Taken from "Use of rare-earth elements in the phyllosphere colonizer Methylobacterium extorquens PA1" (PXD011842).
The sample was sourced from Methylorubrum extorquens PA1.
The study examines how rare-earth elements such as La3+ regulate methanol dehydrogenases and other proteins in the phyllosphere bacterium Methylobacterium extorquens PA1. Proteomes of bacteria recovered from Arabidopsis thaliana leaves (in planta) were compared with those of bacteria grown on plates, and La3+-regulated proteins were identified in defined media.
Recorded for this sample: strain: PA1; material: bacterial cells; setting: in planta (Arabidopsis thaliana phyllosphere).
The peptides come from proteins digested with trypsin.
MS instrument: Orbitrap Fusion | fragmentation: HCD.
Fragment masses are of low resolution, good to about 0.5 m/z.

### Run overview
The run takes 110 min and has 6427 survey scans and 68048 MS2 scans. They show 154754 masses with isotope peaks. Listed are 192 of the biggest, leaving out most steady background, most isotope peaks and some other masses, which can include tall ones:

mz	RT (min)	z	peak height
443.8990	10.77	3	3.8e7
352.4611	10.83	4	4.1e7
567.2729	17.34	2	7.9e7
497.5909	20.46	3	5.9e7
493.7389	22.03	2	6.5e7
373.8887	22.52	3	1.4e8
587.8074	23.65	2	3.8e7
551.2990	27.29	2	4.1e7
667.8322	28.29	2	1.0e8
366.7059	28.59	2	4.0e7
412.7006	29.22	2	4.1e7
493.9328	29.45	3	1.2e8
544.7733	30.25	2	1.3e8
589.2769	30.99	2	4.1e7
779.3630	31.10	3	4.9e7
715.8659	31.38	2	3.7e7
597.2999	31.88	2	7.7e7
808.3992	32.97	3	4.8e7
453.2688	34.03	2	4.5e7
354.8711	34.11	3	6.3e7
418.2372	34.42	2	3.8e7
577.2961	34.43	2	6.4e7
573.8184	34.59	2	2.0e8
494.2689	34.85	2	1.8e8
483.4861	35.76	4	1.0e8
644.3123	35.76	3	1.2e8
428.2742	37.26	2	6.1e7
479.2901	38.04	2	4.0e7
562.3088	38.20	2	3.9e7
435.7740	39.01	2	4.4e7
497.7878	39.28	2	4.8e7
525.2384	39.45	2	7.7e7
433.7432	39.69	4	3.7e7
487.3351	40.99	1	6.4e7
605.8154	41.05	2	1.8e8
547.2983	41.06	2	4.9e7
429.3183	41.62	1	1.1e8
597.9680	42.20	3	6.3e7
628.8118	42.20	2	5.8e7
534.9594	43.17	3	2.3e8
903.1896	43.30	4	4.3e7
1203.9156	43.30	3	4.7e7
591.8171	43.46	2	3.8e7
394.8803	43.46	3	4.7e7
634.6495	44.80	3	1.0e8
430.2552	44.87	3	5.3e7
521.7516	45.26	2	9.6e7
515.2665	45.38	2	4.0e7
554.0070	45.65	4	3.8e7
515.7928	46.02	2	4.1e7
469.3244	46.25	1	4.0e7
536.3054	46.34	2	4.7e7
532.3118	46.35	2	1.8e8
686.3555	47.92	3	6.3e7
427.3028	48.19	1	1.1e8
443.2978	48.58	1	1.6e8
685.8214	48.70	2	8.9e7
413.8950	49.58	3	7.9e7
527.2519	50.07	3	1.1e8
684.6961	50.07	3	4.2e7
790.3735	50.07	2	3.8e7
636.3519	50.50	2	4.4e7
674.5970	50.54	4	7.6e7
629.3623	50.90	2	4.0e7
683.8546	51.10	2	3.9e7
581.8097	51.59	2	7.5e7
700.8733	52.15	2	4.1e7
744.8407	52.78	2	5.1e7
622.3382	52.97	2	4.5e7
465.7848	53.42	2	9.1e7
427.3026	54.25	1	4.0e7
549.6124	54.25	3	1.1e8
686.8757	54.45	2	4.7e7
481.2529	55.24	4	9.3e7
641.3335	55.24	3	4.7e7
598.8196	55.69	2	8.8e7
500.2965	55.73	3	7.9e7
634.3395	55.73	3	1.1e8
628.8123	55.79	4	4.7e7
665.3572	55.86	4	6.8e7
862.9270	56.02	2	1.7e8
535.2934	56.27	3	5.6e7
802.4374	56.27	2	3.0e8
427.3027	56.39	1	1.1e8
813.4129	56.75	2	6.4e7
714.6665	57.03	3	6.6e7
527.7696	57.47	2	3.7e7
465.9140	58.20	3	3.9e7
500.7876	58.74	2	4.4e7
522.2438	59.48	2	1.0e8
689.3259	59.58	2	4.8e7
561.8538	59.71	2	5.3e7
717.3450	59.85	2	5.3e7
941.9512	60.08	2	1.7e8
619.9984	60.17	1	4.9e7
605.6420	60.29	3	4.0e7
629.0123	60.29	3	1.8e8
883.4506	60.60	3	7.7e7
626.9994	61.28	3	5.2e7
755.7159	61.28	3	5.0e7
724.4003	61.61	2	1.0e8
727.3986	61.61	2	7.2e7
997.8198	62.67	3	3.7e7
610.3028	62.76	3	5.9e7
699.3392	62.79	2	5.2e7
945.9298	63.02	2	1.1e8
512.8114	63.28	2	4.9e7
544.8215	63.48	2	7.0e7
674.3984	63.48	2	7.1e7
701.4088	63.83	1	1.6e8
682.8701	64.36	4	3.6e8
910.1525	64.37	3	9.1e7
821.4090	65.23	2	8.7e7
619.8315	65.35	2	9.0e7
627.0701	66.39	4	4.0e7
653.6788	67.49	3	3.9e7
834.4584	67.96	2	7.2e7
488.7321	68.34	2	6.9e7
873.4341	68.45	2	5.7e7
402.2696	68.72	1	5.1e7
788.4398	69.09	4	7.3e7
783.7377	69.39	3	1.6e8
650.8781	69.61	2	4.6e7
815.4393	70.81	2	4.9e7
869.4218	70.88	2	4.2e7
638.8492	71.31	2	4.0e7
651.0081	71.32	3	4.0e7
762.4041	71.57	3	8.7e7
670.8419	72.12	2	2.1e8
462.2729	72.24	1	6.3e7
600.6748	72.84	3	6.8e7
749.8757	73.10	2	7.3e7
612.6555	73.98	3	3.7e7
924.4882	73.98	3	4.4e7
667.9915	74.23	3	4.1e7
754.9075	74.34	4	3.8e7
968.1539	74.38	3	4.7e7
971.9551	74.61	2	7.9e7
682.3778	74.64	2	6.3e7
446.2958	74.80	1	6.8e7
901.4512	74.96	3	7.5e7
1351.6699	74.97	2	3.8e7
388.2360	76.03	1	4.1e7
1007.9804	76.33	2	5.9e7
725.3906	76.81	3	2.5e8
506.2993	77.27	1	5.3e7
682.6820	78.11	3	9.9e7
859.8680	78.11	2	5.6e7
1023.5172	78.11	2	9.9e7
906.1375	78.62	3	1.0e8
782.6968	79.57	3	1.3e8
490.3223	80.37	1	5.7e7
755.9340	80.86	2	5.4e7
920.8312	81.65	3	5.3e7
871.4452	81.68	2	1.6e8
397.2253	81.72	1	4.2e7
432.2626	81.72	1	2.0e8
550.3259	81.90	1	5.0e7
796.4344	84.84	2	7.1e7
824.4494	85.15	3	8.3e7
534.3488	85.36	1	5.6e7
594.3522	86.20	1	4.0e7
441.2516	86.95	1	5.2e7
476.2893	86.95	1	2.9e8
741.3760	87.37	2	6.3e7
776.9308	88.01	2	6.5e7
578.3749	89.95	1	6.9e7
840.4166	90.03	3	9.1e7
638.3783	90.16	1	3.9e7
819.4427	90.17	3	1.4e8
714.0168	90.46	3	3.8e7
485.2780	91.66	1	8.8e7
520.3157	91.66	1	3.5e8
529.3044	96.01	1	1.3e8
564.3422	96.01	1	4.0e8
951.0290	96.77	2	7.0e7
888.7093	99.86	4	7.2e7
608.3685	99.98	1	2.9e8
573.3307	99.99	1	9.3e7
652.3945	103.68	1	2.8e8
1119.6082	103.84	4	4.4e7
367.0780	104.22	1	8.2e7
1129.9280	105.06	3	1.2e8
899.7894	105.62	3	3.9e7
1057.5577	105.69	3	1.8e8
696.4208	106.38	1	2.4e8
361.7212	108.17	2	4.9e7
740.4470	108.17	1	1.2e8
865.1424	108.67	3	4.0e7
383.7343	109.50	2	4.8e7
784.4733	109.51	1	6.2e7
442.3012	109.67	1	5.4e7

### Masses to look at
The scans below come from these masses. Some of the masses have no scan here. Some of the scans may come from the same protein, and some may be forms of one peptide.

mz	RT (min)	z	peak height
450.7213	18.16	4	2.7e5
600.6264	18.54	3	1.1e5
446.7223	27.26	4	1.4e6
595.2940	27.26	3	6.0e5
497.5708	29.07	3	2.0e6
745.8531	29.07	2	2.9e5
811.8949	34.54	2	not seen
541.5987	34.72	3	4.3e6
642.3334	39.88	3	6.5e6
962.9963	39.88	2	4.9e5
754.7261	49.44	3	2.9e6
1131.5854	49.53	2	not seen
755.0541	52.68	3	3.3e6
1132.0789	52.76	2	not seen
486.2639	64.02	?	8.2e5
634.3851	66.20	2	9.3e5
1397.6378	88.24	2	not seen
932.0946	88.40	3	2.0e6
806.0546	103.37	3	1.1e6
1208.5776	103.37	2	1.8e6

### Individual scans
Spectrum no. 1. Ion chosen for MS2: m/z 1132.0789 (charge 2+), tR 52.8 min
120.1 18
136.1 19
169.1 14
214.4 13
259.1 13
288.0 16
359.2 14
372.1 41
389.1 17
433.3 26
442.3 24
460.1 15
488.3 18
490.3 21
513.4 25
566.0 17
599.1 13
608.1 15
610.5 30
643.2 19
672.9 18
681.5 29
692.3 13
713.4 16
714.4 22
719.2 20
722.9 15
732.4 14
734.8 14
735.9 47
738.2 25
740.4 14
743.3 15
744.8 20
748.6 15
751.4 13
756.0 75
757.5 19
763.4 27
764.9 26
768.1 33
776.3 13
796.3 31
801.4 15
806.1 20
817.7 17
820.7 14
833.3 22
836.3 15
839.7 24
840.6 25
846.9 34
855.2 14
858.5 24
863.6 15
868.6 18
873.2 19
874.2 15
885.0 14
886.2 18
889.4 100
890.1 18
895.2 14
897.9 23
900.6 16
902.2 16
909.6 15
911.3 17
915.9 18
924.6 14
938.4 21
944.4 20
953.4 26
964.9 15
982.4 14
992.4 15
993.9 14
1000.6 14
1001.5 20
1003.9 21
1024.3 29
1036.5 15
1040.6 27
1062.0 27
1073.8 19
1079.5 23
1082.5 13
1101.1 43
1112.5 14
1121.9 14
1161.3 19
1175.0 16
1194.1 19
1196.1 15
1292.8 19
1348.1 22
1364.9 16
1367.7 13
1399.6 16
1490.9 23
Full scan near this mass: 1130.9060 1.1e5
Peak labels: y4 (442.3); y5 (513.4); y6 (610.5); y7 (681.5); y11 (1121.9); b3 (389.1); b4 (488.3); b8 (900.6); a7 (757.5)
Top hit: WSDVPAEN[+0.9840]GNAQALKAPAPAVR
Confidence: less likely, 20%
Next best: WSDVPAENGN[+0.9840]AQALKAPAPAVR, less likely, 10%; WSDVPAENGNAQ[+0.9840]ALKAPAPAVR, less likely, 5%; another sequence or form, more likely than not, 65%
Positional isomers that this scan does not fully resolve.
From: DUF1775 domain-containing protein (KEC54_08050, A0AAX3WMQ2, Methylorubrum extorquens), if the peptide is right

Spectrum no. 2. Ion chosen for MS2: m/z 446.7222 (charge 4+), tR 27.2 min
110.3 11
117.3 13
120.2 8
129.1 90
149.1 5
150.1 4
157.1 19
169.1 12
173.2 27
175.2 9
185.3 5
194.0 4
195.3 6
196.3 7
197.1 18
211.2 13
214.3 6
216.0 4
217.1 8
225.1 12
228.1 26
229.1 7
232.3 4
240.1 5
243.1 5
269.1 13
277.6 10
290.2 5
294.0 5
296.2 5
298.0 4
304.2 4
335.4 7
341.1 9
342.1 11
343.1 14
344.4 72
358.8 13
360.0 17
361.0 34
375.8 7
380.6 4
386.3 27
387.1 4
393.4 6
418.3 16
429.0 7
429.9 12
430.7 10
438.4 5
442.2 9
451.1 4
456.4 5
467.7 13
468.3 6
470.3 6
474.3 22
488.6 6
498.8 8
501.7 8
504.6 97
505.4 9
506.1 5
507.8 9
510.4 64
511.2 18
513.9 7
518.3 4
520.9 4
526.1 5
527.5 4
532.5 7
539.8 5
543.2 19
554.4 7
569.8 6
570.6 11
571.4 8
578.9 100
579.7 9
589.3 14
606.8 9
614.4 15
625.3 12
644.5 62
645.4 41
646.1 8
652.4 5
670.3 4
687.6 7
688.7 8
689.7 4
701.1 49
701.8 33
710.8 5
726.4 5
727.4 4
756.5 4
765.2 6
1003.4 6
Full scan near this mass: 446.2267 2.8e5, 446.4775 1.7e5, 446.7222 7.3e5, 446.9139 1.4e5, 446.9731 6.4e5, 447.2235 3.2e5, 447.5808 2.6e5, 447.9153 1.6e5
Peak labels: y1 (175.2); y4 (474.3); y6^2+ (344.4); y9^2+ (510.4); y10^2+ (578.9); y10^3+ (386.3); y11^2+ (644.5); y12^2+ (701.1); y12^3+ (467.7); b2 (157.1); a2 (129.1); a3 (228.1)
Top hit: GVVQIMHGC[+57.0215]DGRPTTR
Confidence: almost certain, 99%
From: DUF1775 domain-containing protein (KEC54_08050, A0AAX3WMQ2, Methylorubrum extorquens)

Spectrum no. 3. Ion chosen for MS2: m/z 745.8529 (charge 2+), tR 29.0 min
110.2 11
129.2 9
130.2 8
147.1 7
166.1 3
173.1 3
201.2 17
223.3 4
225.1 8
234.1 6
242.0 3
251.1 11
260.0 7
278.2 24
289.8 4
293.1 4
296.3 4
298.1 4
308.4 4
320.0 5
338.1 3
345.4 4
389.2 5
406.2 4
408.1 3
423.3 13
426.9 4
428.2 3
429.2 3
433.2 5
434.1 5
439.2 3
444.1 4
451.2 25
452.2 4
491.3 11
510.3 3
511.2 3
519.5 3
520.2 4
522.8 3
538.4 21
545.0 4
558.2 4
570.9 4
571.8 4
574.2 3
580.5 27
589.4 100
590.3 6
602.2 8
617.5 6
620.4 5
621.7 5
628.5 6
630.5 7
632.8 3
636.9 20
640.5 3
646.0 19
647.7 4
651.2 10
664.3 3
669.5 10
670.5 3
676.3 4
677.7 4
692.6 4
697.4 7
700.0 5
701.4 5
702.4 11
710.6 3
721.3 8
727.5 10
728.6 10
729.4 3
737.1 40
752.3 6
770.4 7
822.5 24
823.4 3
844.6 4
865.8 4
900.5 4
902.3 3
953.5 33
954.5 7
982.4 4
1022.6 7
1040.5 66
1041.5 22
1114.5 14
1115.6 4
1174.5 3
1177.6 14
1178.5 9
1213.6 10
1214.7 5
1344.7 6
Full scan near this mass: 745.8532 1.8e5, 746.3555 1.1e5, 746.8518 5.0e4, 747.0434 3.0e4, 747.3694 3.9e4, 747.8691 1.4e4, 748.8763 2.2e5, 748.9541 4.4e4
Peak labels: y2 (278.2); y5 (491.3); y6 (620.4); y7 (721.3); y8 (822.5); y9 (953.5); y10 (1040.5); y11 (1177.6); y11^2+ (589.4); y12^2+ (646.0); b2 (201.2); b4 (451.2); b5 (538.4); b6 (669.5); b7 (770.4); b11 (1114.5); b12 (1213.6); b13 (1344.7); y1-18 (129.2); y10-18 (1022.6); y11-18^2+ (580.5); y12-18^2+ (636.9); b3-18 (296.3); b4-18 (433.2); b5-18 (520.2); b7-18 (752.3); b9-18 (982.4); a2 (173.1); a4 (423.3); a5 (510.3); p-18^2+ (737.1); imm. H (110.2); b4 iso1 (452.2); b6 iso1 (670.5); y8 iso1 (823.4); y9 iso1 (954.5); y10 iso1 (1041.5); b11 iso1 (1115.6); y11 iso1 (1178.5); b12 iso1 (1214.7)
Top hit: AEIHSMTTEGGVMK
Confidence: almost certain, 99%
From: DUF1775 domain-containing protein (KEC54_08050, A0AAX3WMQ2, Methylorubrum extorquens)

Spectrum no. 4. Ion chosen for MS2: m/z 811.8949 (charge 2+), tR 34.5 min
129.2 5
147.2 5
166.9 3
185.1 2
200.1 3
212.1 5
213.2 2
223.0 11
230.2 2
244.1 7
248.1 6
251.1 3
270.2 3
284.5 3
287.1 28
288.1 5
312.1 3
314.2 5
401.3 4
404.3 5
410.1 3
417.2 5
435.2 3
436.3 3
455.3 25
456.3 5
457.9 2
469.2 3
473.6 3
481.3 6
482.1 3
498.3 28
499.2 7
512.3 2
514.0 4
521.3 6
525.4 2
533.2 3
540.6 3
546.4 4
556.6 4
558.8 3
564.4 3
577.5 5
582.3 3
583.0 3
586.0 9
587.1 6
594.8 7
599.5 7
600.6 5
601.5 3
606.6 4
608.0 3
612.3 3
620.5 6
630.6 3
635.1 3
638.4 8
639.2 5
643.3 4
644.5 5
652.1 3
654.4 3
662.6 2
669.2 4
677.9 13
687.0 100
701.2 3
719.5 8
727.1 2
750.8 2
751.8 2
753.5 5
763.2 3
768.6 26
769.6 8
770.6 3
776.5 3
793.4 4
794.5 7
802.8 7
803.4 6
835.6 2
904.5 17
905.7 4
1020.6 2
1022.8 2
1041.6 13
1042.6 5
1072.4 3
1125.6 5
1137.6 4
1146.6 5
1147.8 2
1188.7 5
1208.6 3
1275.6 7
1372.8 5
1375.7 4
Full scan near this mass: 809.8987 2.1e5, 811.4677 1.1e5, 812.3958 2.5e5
Peak labels: y1 (147.2); y2 (248.1); y4 (404.3); y6 (620.5); y10 (1041.6); y11 (1188.7); y12 (1275.6); y13 (1372.8); y13^2+ (687.0); y14^2+ (768.6); b2 (251.1); b4 (435.2); b5 (582.3); b7 (776.5); b13 (1375.7); y1-18 (129.2); y11-18^2+ (586.0); y13-18^2+ (677.9); b4-18 (417.2); b5-18 (564.4); a2 (223.0); y9 or b8 (904.5); y10 iso1 (1042.6)
Top hit: SYPSFHGQVSEGVTK
Confidence: almost certain, 99%
From: DUF1775 domain-containing protein (KEC54_08050, A0AAX3WMQ2, Methylorubrum extorquens)

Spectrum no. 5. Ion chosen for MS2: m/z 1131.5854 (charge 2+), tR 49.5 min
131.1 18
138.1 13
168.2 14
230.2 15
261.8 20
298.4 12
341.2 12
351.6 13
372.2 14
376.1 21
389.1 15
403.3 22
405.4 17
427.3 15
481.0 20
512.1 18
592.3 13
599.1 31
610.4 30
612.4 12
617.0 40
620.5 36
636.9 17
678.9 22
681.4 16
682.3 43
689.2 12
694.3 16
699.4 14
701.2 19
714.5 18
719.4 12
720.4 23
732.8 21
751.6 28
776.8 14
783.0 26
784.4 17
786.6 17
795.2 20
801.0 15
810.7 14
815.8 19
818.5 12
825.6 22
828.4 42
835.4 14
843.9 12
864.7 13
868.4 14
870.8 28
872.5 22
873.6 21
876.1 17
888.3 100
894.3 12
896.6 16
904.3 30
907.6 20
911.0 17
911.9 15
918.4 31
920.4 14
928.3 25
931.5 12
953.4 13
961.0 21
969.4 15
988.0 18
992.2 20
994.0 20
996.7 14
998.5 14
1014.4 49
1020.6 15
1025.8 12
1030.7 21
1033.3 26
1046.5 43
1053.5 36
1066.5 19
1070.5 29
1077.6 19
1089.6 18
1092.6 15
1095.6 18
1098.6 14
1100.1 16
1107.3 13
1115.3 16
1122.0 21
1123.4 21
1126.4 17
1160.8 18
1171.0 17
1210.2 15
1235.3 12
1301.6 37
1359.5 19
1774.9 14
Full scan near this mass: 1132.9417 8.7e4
Peak labels: y6 (610.4); y7 (681.4); y14^2+ (682.3); y18 (1774.9); y18^2+ (888.3); b3 (389.1); b10 (1070.5); y6-18 (592.3); b10-17 (1053.5)
Top hit: WSDVPAENGNAQALKAPAPAVR
Confidence: highly likely, 90%
From: DUF1775 domain-containing protein (KEC54_08050, A0AAX3WMQ2, Methylorubrum extorquens)

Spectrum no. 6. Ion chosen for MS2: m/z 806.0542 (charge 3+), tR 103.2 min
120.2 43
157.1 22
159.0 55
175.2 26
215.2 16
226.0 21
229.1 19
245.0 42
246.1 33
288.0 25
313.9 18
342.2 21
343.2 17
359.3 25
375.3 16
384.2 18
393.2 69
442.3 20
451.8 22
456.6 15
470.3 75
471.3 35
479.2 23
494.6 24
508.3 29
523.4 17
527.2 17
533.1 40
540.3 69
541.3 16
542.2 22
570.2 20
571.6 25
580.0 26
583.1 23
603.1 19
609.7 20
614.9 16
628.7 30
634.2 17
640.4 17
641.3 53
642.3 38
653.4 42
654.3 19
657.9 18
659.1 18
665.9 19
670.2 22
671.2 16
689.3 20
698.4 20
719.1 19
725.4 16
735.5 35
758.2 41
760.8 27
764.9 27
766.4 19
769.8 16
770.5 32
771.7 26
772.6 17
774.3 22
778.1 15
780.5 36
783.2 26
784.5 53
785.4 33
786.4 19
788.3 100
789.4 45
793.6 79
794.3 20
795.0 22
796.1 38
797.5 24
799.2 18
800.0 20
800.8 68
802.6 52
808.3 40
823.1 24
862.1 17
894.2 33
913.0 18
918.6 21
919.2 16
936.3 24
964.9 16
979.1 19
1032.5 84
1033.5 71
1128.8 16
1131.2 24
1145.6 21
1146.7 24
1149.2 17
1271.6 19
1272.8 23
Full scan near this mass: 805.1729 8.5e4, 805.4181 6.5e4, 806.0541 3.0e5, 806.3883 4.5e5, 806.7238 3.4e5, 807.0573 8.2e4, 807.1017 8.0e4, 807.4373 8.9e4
Peak labels: y1 (175.2); y3 (393.2); y4 (540.3); y5 (641.3); y6 (788.3); y8 (1032.5); y9 (1145.6); y13^2+ (808.3); y17^2+ (964.9); b2 (215.2); b7 (689.3); b12 (1271.6); y1-18 (157.1); y3-18 (375.3); b4-18 (470.3); b5-18 (527.2); imm. F (120.2); imm. W (159.0); y4 iso1 (541.3); y6 iso1 (789.4)
Top hit: ITWSGGSLPDEQIDEFTFFAR
Confidence: almost certain, 99%
From: DUF1775 domain-containing protein (KEC54_08050, A0AAX3WMQ2, Methylorubrum extorquens)

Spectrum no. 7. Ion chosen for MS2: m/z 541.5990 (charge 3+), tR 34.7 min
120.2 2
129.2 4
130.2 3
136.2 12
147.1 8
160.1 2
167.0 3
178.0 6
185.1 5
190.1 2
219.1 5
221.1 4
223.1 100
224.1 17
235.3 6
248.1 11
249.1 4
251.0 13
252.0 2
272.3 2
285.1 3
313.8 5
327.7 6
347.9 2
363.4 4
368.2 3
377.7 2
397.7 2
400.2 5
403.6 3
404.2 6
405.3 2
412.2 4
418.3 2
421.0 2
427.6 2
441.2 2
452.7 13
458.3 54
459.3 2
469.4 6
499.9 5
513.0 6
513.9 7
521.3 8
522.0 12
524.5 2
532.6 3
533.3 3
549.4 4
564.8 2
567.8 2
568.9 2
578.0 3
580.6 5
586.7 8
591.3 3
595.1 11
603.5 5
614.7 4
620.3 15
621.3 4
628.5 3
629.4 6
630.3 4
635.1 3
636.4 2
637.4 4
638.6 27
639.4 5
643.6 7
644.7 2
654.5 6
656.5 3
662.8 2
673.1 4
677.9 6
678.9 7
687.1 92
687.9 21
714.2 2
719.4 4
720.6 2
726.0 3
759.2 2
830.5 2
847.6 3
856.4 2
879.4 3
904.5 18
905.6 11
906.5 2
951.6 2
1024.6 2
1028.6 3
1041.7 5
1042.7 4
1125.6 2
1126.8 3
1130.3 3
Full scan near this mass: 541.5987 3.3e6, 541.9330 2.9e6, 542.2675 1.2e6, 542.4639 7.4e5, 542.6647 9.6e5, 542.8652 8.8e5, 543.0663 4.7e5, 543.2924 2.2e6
Same neutral mass as scan 4, at another charge and at about the same time. The peaks in common include that scan's b2, y1, y2, y4, y6 and y13^2+.
Peak labels: y1 (147.1); y2 (248.1); y4 (404.2); y5 (533.3); y6 (620.3); y10^2+ (521.3); y11^2+ (595.1); y13^2+ (687.1); y13^3+ (458.3); b2 (251.0); a2 (223.1); b8^2+ or y9^2+ (452.7); y12^2+ or b12^2+ (638.6); y9 or b8 (904.5); imm. Y (136.2); y6 iso1 (621.3)
Top hit: SYPSFHGQVSEGVTK
Confidence: almost certain, 99%
From: DUF1775 domain-containing protein (KEC54_08050, A0AAX3WMQ2, Methylorubrum extorquens)

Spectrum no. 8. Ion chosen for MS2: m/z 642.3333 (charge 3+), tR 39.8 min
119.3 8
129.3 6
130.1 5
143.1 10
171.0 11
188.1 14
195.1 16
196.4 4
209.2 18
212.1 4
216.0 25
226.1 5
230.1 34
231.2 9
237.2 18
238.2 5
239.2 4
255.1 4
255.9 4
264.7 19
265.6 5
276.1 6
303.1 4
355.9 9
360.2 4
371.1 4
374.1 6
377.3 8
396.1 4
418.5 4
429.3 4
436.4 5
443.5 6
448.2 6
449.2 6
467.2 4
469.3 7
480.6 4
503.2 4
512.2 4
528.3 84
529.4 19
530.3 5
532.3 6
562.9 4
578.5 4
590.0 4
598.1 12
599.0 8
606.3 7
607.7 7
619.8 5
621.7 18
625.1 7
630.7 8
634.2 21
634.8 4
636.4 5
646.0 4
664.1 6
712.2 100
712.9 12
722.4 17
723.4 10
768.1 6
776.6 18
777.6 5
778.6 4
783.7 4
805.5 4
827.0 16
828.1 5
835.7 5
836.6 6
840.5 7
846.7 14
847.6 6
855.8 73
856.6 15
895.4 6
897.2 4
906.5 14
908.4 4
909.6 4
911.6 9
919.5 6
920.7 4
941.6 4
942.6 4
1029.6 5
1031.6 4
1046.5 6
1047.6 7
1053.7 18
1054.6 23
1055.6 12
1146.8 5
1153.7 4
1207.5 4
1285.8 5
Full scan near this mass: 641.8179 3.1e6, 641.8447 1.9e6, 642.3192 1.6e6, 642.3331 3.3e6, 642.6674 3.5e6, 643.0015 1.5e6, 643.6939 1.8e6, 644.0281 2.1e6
Peak labels: y3 (303.1); y5 (528.3); y5^2+ (264.7); y9 (840.5); y10 (941.6); y11 (1054.6); y15^2+ (776.6); y16^2+ (827.0); y17^2+ (855.8); y18^2+ (906.5); b2 (216.0); b4 (374.1); b5 (503.2); b3-18 (255.1); a2 (188.1); b13-18^2+ or b13-17^2+ (634.2); y7 or y14^2+ (712.2); y5 iso1 (529.4); y11 iso1 (1055.6)
Top hit: NTGTEPDRLTGAAIPQAGR
Confidence: almost certain, 99%
From: DUF1775 domain-containing protein (KEC54_08050, A0AAX3WMQ2, Methylorubrum extorquens)

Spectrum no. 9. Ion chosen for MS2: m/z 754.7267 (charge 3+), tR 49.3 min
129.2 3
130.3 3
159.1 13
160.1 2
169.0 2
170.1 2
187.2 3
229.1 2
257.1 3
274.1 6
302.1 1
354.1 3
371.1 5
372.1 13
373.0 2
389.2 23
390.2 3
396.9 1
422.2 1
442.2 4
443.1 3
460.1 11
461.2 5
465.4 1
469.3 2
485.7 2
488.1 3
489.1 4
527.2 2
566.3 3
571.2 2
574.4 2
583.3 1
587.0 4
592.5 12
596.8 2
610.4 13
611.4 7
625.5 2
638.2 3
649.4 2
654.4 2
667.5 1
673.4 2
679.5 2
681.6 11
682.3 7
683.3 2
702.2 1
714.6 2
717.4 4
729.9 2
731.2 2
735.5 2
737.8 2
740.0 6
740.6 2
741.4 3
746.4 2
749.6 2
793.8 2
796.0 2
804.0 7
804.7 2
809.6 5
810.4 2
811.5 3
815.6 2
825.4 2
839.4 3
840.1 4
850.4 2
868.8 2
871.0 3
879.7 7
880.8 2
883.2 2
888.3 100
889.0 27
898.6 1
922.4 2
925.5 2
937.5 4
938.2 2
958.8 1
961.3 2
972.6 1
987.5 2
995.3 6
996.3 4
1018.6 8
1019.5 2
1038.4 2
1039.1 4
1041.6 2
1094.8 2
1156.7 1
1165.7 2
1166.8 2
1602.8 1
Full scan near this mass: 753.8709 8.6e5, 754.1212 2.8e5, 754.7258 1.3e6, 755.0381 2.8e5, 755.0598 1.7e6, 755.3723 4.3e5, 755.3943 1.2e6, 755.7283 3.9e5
Same neutral mass as scan 5, in a different charge state and at about the same time. Recurring here: scan 5's b3, y6, y7 and y18^2+.
Peak labels: y4 (442.2); y6 (610.4); y7 (681.6); y8 (809.6); y12^2+ (596.8); y16^2+ (804.0); y17^2+ (839.4); y18^2+ (888.3); y19^2+ (937.5); b3 (389.2); b4 (488.1); b3-18 (371.1); b3-17 (372.1); a4 (460.1); y18^3+ or y6-18 (592.5); imm. W (159.1); b3-17 iso1 (373.0); b3 iso1 (390.2); y6 iso1 (611.4); y8 iso1 (810.4)
Top hit: WSDVPAENGNAQALKAPAPAVR
Confidence: almost certain, 99%
From: DUF1775 domain-containing protein (KEC54_08050, A0AAX3WMQ2, Methylorubrum extorquens)

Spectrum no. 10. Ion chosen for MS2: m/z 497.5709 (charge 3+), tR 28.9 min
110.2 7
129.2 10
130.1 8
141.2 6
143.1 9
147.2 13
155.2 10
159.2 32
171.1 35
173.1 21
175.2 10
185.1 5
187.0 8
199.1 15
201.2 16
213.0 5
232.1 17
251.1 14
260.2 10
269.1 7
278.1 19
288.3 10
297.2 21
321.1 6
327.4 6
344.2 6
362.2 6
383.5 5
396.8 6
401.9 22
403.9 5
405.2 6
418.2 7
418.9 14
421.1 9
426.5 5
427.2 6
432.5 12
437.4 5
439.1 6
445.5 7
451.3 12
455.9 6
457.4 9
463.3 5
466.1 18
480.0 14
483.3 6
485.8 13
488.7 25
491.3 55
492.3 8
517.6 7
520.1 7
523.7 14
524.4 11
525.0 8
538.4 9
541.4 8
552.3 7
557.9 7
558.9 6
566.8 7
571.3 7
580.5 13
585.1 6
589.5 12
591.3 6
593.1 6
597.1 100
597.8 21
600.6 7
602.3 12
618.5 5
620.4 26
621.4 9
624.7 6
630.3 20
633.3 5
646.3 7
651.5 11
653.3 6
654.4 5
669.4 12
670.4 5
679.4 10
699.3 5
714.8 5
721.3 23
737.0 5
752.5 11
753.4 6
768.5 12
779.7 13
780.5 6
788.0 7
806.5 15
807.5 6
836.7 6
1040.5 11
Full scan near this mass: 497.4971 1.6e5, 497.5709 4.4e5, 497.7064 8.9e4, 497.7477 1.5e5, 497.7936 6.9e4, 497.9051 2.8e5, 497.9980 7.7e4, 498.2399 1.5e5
The same neutral mass as scan 3, in a different charge state and at about the same time. Recurring here: scan 3's b5, b6, y2, y5, y6, y7, y10 and y11^2+.
Peak labels: y1 (147.2); y2 (278.1); y5 (491.3); y6 (620.4); y7 (721.3); y10 (1040.5); y11^2+ (589.5); b2 (201.2); b4 (451.3); b5 (538.4); b6 (669.4); b11^2+ (557.9); y1-18 (129.2); y2-18 (260.2); y6-18 (602.3); a2 (173.1); imm. H (110.2); y5 iso1 (492.3); y6 iso1 (621.4); b6 iso1 (670.4)
Top hit: AEIHSMTTEGGVMK
Confidence: almost certain, 99%
From: DUF1775 domain-containing protein (KEC54_08050, A0AAX3WMQ2, Methylorubrum extorquens)

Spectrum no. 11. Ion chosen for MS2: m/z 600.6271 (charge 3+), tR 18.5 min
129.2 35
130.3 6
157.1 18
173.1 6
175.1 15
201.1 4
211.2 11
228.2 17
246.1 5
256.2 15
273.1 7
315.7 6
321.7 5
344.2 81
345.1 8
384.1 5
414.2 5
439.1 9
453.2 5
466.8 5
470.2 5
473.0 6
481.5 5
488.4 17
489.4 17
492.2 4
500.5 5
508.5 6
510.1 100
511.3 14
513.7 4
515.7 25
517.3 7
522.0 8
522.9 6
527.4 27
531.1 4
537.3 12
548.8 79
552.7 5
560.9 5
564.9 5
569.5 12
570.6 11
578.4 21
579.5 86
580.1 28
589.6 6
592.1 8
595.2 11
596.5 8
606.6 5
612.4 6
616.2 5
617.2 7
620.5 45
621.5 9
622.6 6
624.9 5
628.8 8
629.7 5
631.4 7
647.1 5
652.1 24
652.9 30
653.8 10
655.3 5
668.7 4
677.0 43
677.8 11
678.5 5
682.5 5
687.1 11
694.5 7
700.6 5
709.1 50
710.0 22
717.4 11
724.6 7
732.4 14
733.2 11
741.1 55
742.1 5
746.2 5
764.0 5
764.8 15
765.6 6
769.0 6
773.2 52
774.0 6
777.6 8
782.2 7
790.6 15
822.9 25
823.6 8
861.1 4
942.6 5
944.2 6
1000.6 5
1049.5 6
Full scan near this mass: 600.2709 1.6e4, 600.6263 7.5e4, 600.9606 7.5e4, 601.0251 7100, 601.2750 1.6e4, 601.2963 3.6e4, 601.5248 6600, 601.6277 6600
Against scan 2, the neutral mass is about 16.00 Da heavier. The peaks in common include scan 2's b2, y1, y6^2+ and y9^2+. Moved by the same mass, divided by the ion's charge: that scan's y12^2+ to 709.1.
Peak labels: y1 (175.1); y6^2+ (344.2); y9^2+ (510.1); y12^2+ (709.1); y13^2+ (773.2); y13^3+ (515.7); b2 (157.1); b3 (256.2); b4 (384.1); y5-18 (612.4); a2 (129.2); a3 (228.2)
Top hit: GVVQIM[+15.9949]HGC[+57.0215]DGRPTTR
Confidence: almost certain, 99%
From: DUF1775 domain-containing protein (KEC54_08050, A0AAX3WMQ2, Methylorubrum extorquens)

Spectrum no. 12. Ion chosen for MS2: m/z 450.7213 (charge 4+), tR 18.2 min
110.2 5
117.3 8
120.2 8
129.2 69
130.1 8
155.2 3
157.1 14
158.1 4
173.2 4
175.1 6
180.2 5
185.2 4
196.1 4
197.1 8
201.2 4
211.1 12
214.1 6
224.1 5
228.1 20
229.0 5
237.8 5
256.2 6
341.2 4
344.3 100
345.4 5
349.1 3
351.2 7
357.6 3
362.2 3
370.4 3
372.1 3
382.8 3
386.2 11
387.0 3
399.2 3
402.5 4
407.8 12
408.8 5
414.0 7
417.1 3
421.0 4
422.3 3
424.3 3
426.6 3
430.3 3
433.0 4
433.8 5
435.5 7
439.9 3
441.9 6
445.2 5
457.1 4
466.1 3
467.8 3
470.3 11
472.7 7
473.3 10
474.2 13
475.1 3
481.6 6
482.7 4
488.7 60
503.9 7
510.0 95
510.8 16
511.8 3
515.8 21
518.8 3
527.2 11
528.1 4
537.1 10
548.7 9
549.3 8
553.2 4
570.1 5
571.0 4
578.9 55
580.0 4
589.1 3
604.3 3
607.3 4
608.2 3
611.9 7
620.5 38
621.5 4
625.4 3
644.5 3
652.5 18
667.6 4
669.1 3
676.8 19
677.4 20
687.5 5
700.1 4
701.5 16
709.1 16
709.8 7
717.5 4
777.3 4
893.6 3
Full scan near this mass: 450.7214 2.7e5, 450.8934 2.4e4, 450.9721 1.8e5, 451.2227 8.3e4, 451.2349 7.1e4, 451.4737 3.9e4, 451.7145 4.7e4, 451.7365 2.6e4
Same neutral mass as scan 11, at another charge and at about the same time. Shared peaks include that scan's b2, b3, y1, y6^2+, y12^2+ and y13^3+.
Peak labels: y1 (175.1); y4 (474.2); y6 (687.5); y6^2+ (344.3); y10^2+ (578.9); y10^3+ (386.2); y11^2+ (652.5); y12^2+ (709.1); y13^3+ (515.8); b2 (157.1); b3 (256.2); b6 (644.5); a2 (129.2); a3 (228.1); imm. H (110.2); y4 iso1 (475.1)
Top hit: GVVQIM[+15.9949]HGC[+57.0215]DGRPTTR
Confidence: almost certain, 99%
From: DUF1775 domain-containing protein (KEC54_08050, A0AAX3WMQ2, Methylorubrum extorquens)

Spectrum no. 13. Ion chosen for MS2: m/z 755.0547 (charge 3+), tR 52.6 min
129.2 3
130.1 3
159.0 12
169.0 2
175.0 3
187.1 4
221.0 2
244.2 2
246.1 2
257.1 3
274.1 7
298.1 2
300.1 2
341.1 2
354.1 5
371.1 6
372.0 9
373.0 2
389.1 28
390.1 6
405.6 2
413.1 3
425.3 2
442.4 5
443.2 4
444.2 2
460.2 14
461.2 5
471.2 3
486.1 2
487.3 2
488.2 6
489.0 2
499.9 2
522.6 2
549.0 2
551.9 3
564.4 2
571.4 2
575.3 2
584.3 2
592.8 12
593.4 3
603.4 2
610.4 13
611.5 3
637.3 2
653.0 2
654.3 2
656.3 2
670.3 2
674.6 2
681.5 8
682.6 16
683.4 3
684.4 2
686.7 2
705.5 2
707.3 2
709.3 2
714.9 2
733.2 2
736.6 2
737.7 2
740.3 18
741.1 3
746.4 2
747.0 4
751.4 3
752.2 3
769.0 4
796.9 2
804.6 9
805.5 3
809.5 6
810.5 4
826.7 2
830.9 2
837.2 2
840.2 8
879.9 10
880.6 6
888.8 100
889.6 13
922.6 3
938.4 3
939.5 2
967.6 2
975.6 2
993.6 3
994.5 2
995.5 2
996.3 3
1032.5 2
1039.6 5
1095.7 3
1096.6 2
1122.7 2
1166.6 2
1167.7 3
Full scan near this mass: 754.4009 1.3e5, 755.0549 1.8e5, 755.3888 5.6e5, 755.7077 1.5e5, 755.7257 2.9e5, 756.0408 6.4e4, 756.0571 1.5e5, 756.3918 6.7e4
Against scan 9, the neutral mass is about 0.98 Da heavier. The peaks in common include scan 9's b3, b4, y4, y6, y7, y8 and y18^2+.
Peak labels: y1 (175.0); y4 (442.4); y6 (610.4); y7 (681.5); y8 (809.5); y9 (922.6); y10 (993.6); y14^2+ (682.6); y15^2+ (740.3); y16^2+ (804.6); y17^2+ (840.2); y18^2+ (888.8); y18^3+ (592.8); b3 (389.1); b4 (488.2); b6 (656.3); b3-18 (371.1); a2 (246.1); a4 (460.2); y18-18^2+ or y18-17^2+ (879.9); imm. W (159.0); b3 iso1 (390.1); b4 iso1 (489.0); y6 iso1 (611.5); y8 iso1 (810.5); y10 iso1 (994.5)
Top hit: WSDVPAEN[+0.9840]GNAQALKAPAPAVR
Confidence: about even, 50%
Next best: WSDVPAENGNAQ[+0.9840]ALKAPAPAVR, less likely, 20%; WSDVPAENGN[+0.9840]AQALKAPAPAVR, less likely, 15%
Positional isomers that this scan does not fully resolve.
From: DUF1775 domain-containing protein (KEC54_08050, A0AAX3WMQ2, Methylorubrum extorquens)

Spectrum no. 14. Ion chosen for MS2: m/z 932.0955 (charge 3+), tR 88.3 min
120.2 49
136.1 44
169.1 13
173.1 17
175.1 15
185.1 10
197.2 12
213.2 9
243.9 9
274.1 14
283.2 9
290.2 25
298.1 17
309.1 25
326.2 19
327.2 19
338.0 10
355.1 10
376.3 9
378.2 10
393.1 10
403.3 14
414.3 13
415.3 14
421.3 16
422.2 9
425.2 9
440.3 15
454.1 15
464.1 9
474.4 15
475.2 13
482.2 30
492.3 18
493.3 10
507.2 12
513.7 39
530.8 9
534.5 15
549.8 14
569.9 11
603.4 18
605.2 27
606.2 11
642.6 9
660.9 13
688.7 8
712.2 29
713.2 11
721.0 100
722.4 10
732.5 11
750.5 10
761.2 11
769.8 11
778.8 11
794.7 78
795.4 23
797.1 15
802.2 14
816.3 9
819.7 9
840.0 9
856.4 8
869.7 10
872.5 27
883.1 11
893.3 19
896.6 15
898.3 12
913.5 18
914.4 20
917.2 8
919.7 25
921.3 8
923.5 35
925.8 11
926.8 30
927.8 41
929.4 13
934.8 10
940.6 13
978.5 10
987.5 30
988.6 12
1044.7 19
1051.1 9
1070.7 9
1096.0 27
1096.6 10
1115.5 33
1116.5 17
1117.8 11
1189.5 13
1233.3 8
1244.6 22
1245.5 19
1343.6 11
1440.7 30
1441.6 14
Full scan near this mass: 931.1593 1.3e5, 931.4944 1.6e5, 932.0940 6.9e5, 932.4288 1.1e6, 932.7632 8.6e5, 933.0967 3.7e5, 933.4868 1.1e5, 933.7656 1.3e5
Peak labels: y1 (175.1); y3 (425.2); y4 (482.2); y7 (872.5); y8 (987.5); y9 (1115.5); y10 (1244.6); y11 (1343.6); y12 (1440.7); y12^2+ (721.0); y13^2+ (794.7); b5 (534.5); b11 (1044.7); y15-18^2+ (923.5); b10-18 (913.5); imm. F (120.2); imm. Y (136.1); y8 iso1 (988.6); y9 iso1 (1116.5); y10 iso1 (1245.5); y12 iso1 (1441.6)
Top hit: ISDAFAPGATIYFPVEQDC[+57.0215]TEGSYR
Confidence: almost certain, 99%
From: DUF1775 domain-containing protein (KEC54_08050, A0AAX3WMQ2, Methylorubrum extorquens)

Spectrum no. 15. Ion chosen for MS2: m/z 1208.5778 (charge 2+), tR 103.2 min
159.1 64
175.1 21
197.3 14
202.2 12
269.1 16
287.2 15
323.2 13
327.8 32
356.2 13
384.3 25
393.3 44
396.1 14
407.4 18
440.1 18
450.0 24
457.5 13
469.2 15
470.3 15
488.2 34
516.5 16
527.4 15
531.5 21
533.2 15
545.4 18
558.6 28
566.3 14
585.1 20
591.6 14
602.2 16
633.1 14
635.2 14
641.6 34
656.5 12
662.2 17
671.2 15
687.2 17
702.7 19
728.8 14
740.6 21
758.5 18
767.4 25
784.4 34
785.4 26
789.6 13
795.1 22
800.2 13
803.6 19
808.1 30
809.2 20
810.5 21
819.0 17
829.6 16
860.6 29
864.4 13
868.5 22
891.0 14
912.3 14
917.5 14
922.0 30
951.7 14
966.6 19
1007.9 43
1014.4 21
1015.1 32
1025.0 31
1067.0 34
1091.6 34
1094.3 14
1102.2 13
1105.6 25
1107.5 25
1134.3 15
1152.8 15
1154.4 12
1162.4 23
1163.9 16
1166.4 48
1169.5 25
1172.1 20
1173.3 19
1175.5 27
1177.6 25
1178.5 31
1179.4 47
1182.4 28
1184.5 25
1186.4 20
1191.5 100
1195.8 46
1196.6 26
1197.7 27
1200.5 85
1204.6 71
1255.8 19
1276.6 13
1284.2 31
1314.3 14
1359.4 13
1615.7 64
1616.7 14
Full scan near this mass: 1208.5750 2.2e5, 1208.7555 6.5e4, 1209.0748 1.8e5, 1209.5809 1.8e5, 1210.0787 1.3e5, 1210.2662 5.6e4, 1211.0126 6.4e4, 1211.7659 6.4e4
Same neutral mass as scan 6, in a different charge state and at about the same time. The peaks in common include scan 6's y1, y3, y5 and y13^2+.
Peak labels: y1 (175.1); y3 (393.3); y5 (641.6); y7 (917.5); y13^2+ (808.1); b4 (488.2); b5 (545.4); b6 (602.2); b2-18 (197.3); b4-18 (470.3); b5-18 (527.4); b8-18 (784.4); p-17^2+ (1200.5); imm. W (159.1)
Top hit: ITWSGGSLPDEQIDEFTFFAR
Confidence: almost certain, 99%
From: DUF1775 domain-containing protein (KEC54_08050, A0AAX3WMQ2, Methylorubrum extorquens)

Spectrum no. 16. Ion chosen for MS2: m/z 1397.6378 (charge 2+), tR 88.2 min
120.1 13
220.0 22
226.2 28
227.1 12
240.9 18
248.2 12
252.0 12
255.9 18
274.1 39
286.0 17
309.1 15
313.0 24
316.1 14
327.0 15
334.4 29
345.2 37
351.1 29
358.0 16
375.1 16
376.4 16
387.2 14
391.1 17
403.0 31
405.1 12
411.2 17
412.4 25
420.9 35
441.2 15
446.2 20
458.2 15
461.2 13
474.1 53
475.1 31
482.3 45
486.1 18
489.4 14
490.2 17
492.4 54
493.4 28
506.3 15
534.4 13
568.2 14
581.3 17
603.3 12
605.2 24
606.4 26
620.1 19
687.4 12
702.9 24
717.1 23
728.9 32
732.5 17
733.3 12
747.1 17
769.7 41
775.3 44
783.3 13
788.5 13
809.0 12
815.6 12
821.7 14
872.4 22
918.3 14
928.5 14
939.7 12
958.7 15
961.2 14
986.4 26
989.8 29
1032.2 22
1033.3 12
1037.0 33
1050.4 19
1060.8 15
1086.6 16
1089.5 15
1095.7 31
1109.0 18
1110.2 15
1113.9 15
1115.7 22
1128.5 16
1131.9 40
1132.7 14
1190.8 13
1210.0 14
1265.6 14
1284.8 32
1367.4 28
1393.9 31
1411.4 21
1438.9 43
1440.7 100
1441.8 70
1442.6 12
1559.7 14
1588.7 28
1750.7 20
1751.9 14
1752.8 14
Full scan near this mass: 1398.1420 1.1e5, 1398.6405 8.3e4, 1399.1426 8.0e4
Same neutral mass as scan 14, at another charge and at about the same time. Recurring here: that scan's b5, y4, y7 and y12.
Peak labels: y4 (482.3); y7 (872.4); y12 (1440.7); y14 (1750.7); y19^2+ (1095.7); b3 (316.1); b4 (387.2); b5 (534.4); b6 (605.2); a5 (506.3); imm. F (120.1); y12 iso1 (1441.8)
Top hit: ISDAFAPGATIYFPVEQDC[+57.0215]TEGSYR
Confidence: highly likely, 90%
From: DUF1775 domain-containing protein (KEC54_08050, A0AAX3WMQ2, Methylorubrum extorquens)

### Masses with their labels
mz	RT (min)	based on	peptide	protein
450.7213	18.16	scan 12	GVVQIM[+15.9949]HGC[+57.0215]DGRPTTR	DUF1775 domain-containing protein (A0AAX3WMQ2)
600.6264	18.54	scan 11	GVVQIM[+15.9949]HGC[+57.0215]DGRPTTR	DUF1775 domain-containing protein (A0AAX3WMQ2)
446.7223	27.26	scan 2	GVVQIMHGC[+57.0215]DGRPTTR	DUF1775 domain-containing protein (A0AAX3WMQ2)
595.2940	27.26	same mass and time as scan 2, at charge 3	GVVQIMHGC[+57.0215]DGRPTTR	DUF1775 domain-containing protein (A0AAX3WMQ2)
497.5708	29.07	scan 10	AEIHSMTTEGGVMK	DUF1775 domain-containing protein (A0AAX3WMQ2)
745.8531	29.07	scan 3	AEIHSMTTEGGVMK	DUF1775 domain-containing protein (A0AAX3WMQ2)
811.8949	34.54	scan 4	SYPSFHGQVSEGVTK	DUF1775 domain-containing protein (A0AAX3WMQ2)
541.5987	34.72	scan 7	SYPSFHGQVSEGVTK	DUF1775 domain-containing protein (A0AAX3WMQ2)
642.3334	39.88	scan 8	NTGTEPDRLTGAAIPQAGR	DUF1775 domain-containing protein (A0AAX3WMQ2)
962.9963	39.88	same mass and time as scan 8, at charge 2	NTGTEPDRLTGAAIPQAGR	DUF1775 domain-containing protein (A0AAX3WMQ2)
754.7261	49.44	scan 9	WSDVPAENGNAQALKAPAPAVR	DUF1775 domain-containing protein (A0AAX3WMQ2)
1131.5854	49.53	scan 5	WSDVPAENGNAQALKAPAPAVR	DUF1775 domain-containing protein (A0AAX3WMQ2)
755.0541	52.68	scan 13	WSDVPAEN[+0.9840]GNAQALKAPAPAVR (site uncertain)	DUF1775 domain-containing protein (A0AAX3WMQ2)
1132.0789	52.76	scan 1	WSDVPAEN[+0.9840]GNAQALKAPAPAVR (only a guess)	DUF1775 domain-containing protein (A0AAX3WMQ2), if the peptide is right
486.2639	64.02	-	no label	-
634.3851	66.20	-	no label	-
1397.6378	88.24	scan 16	ISDAFAPGATIYFPVEQDC[+57.0215]TEGSYR	DUF1775 domain-containing protein (A0AAX3WMQ2)
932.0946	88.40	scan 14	ISDAFAPGATIYFPVEQDC[+57.0215]TEGSYR	DUF1775 domain-containing protein (A0AAX3WMQ2)
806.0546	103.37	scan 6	ITWSGGSLPDEQIDEFTFFAR	DUF1775 domain-containing protein (A0AAX3WMQ2)
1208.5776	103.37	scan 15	ITWSGGSLPDEQIDEFTFFAR	DUF1775 domain-containing protein (A0AAX3WMQ2)

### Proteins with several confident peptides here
- Scans 2, 3, 4, 5, 6, 7, 8, 9, 10, 11, 12, 13, 14, 15 and 16: 7 peptides of DUF1775 domain-containing protein (KEC54_08050, A0AAX3WMQ2, Methylorubrum extorquens). These scans cover residues 54-69, 101-183 and 240-272 of its 362 residues. Scan 1 may belong here too.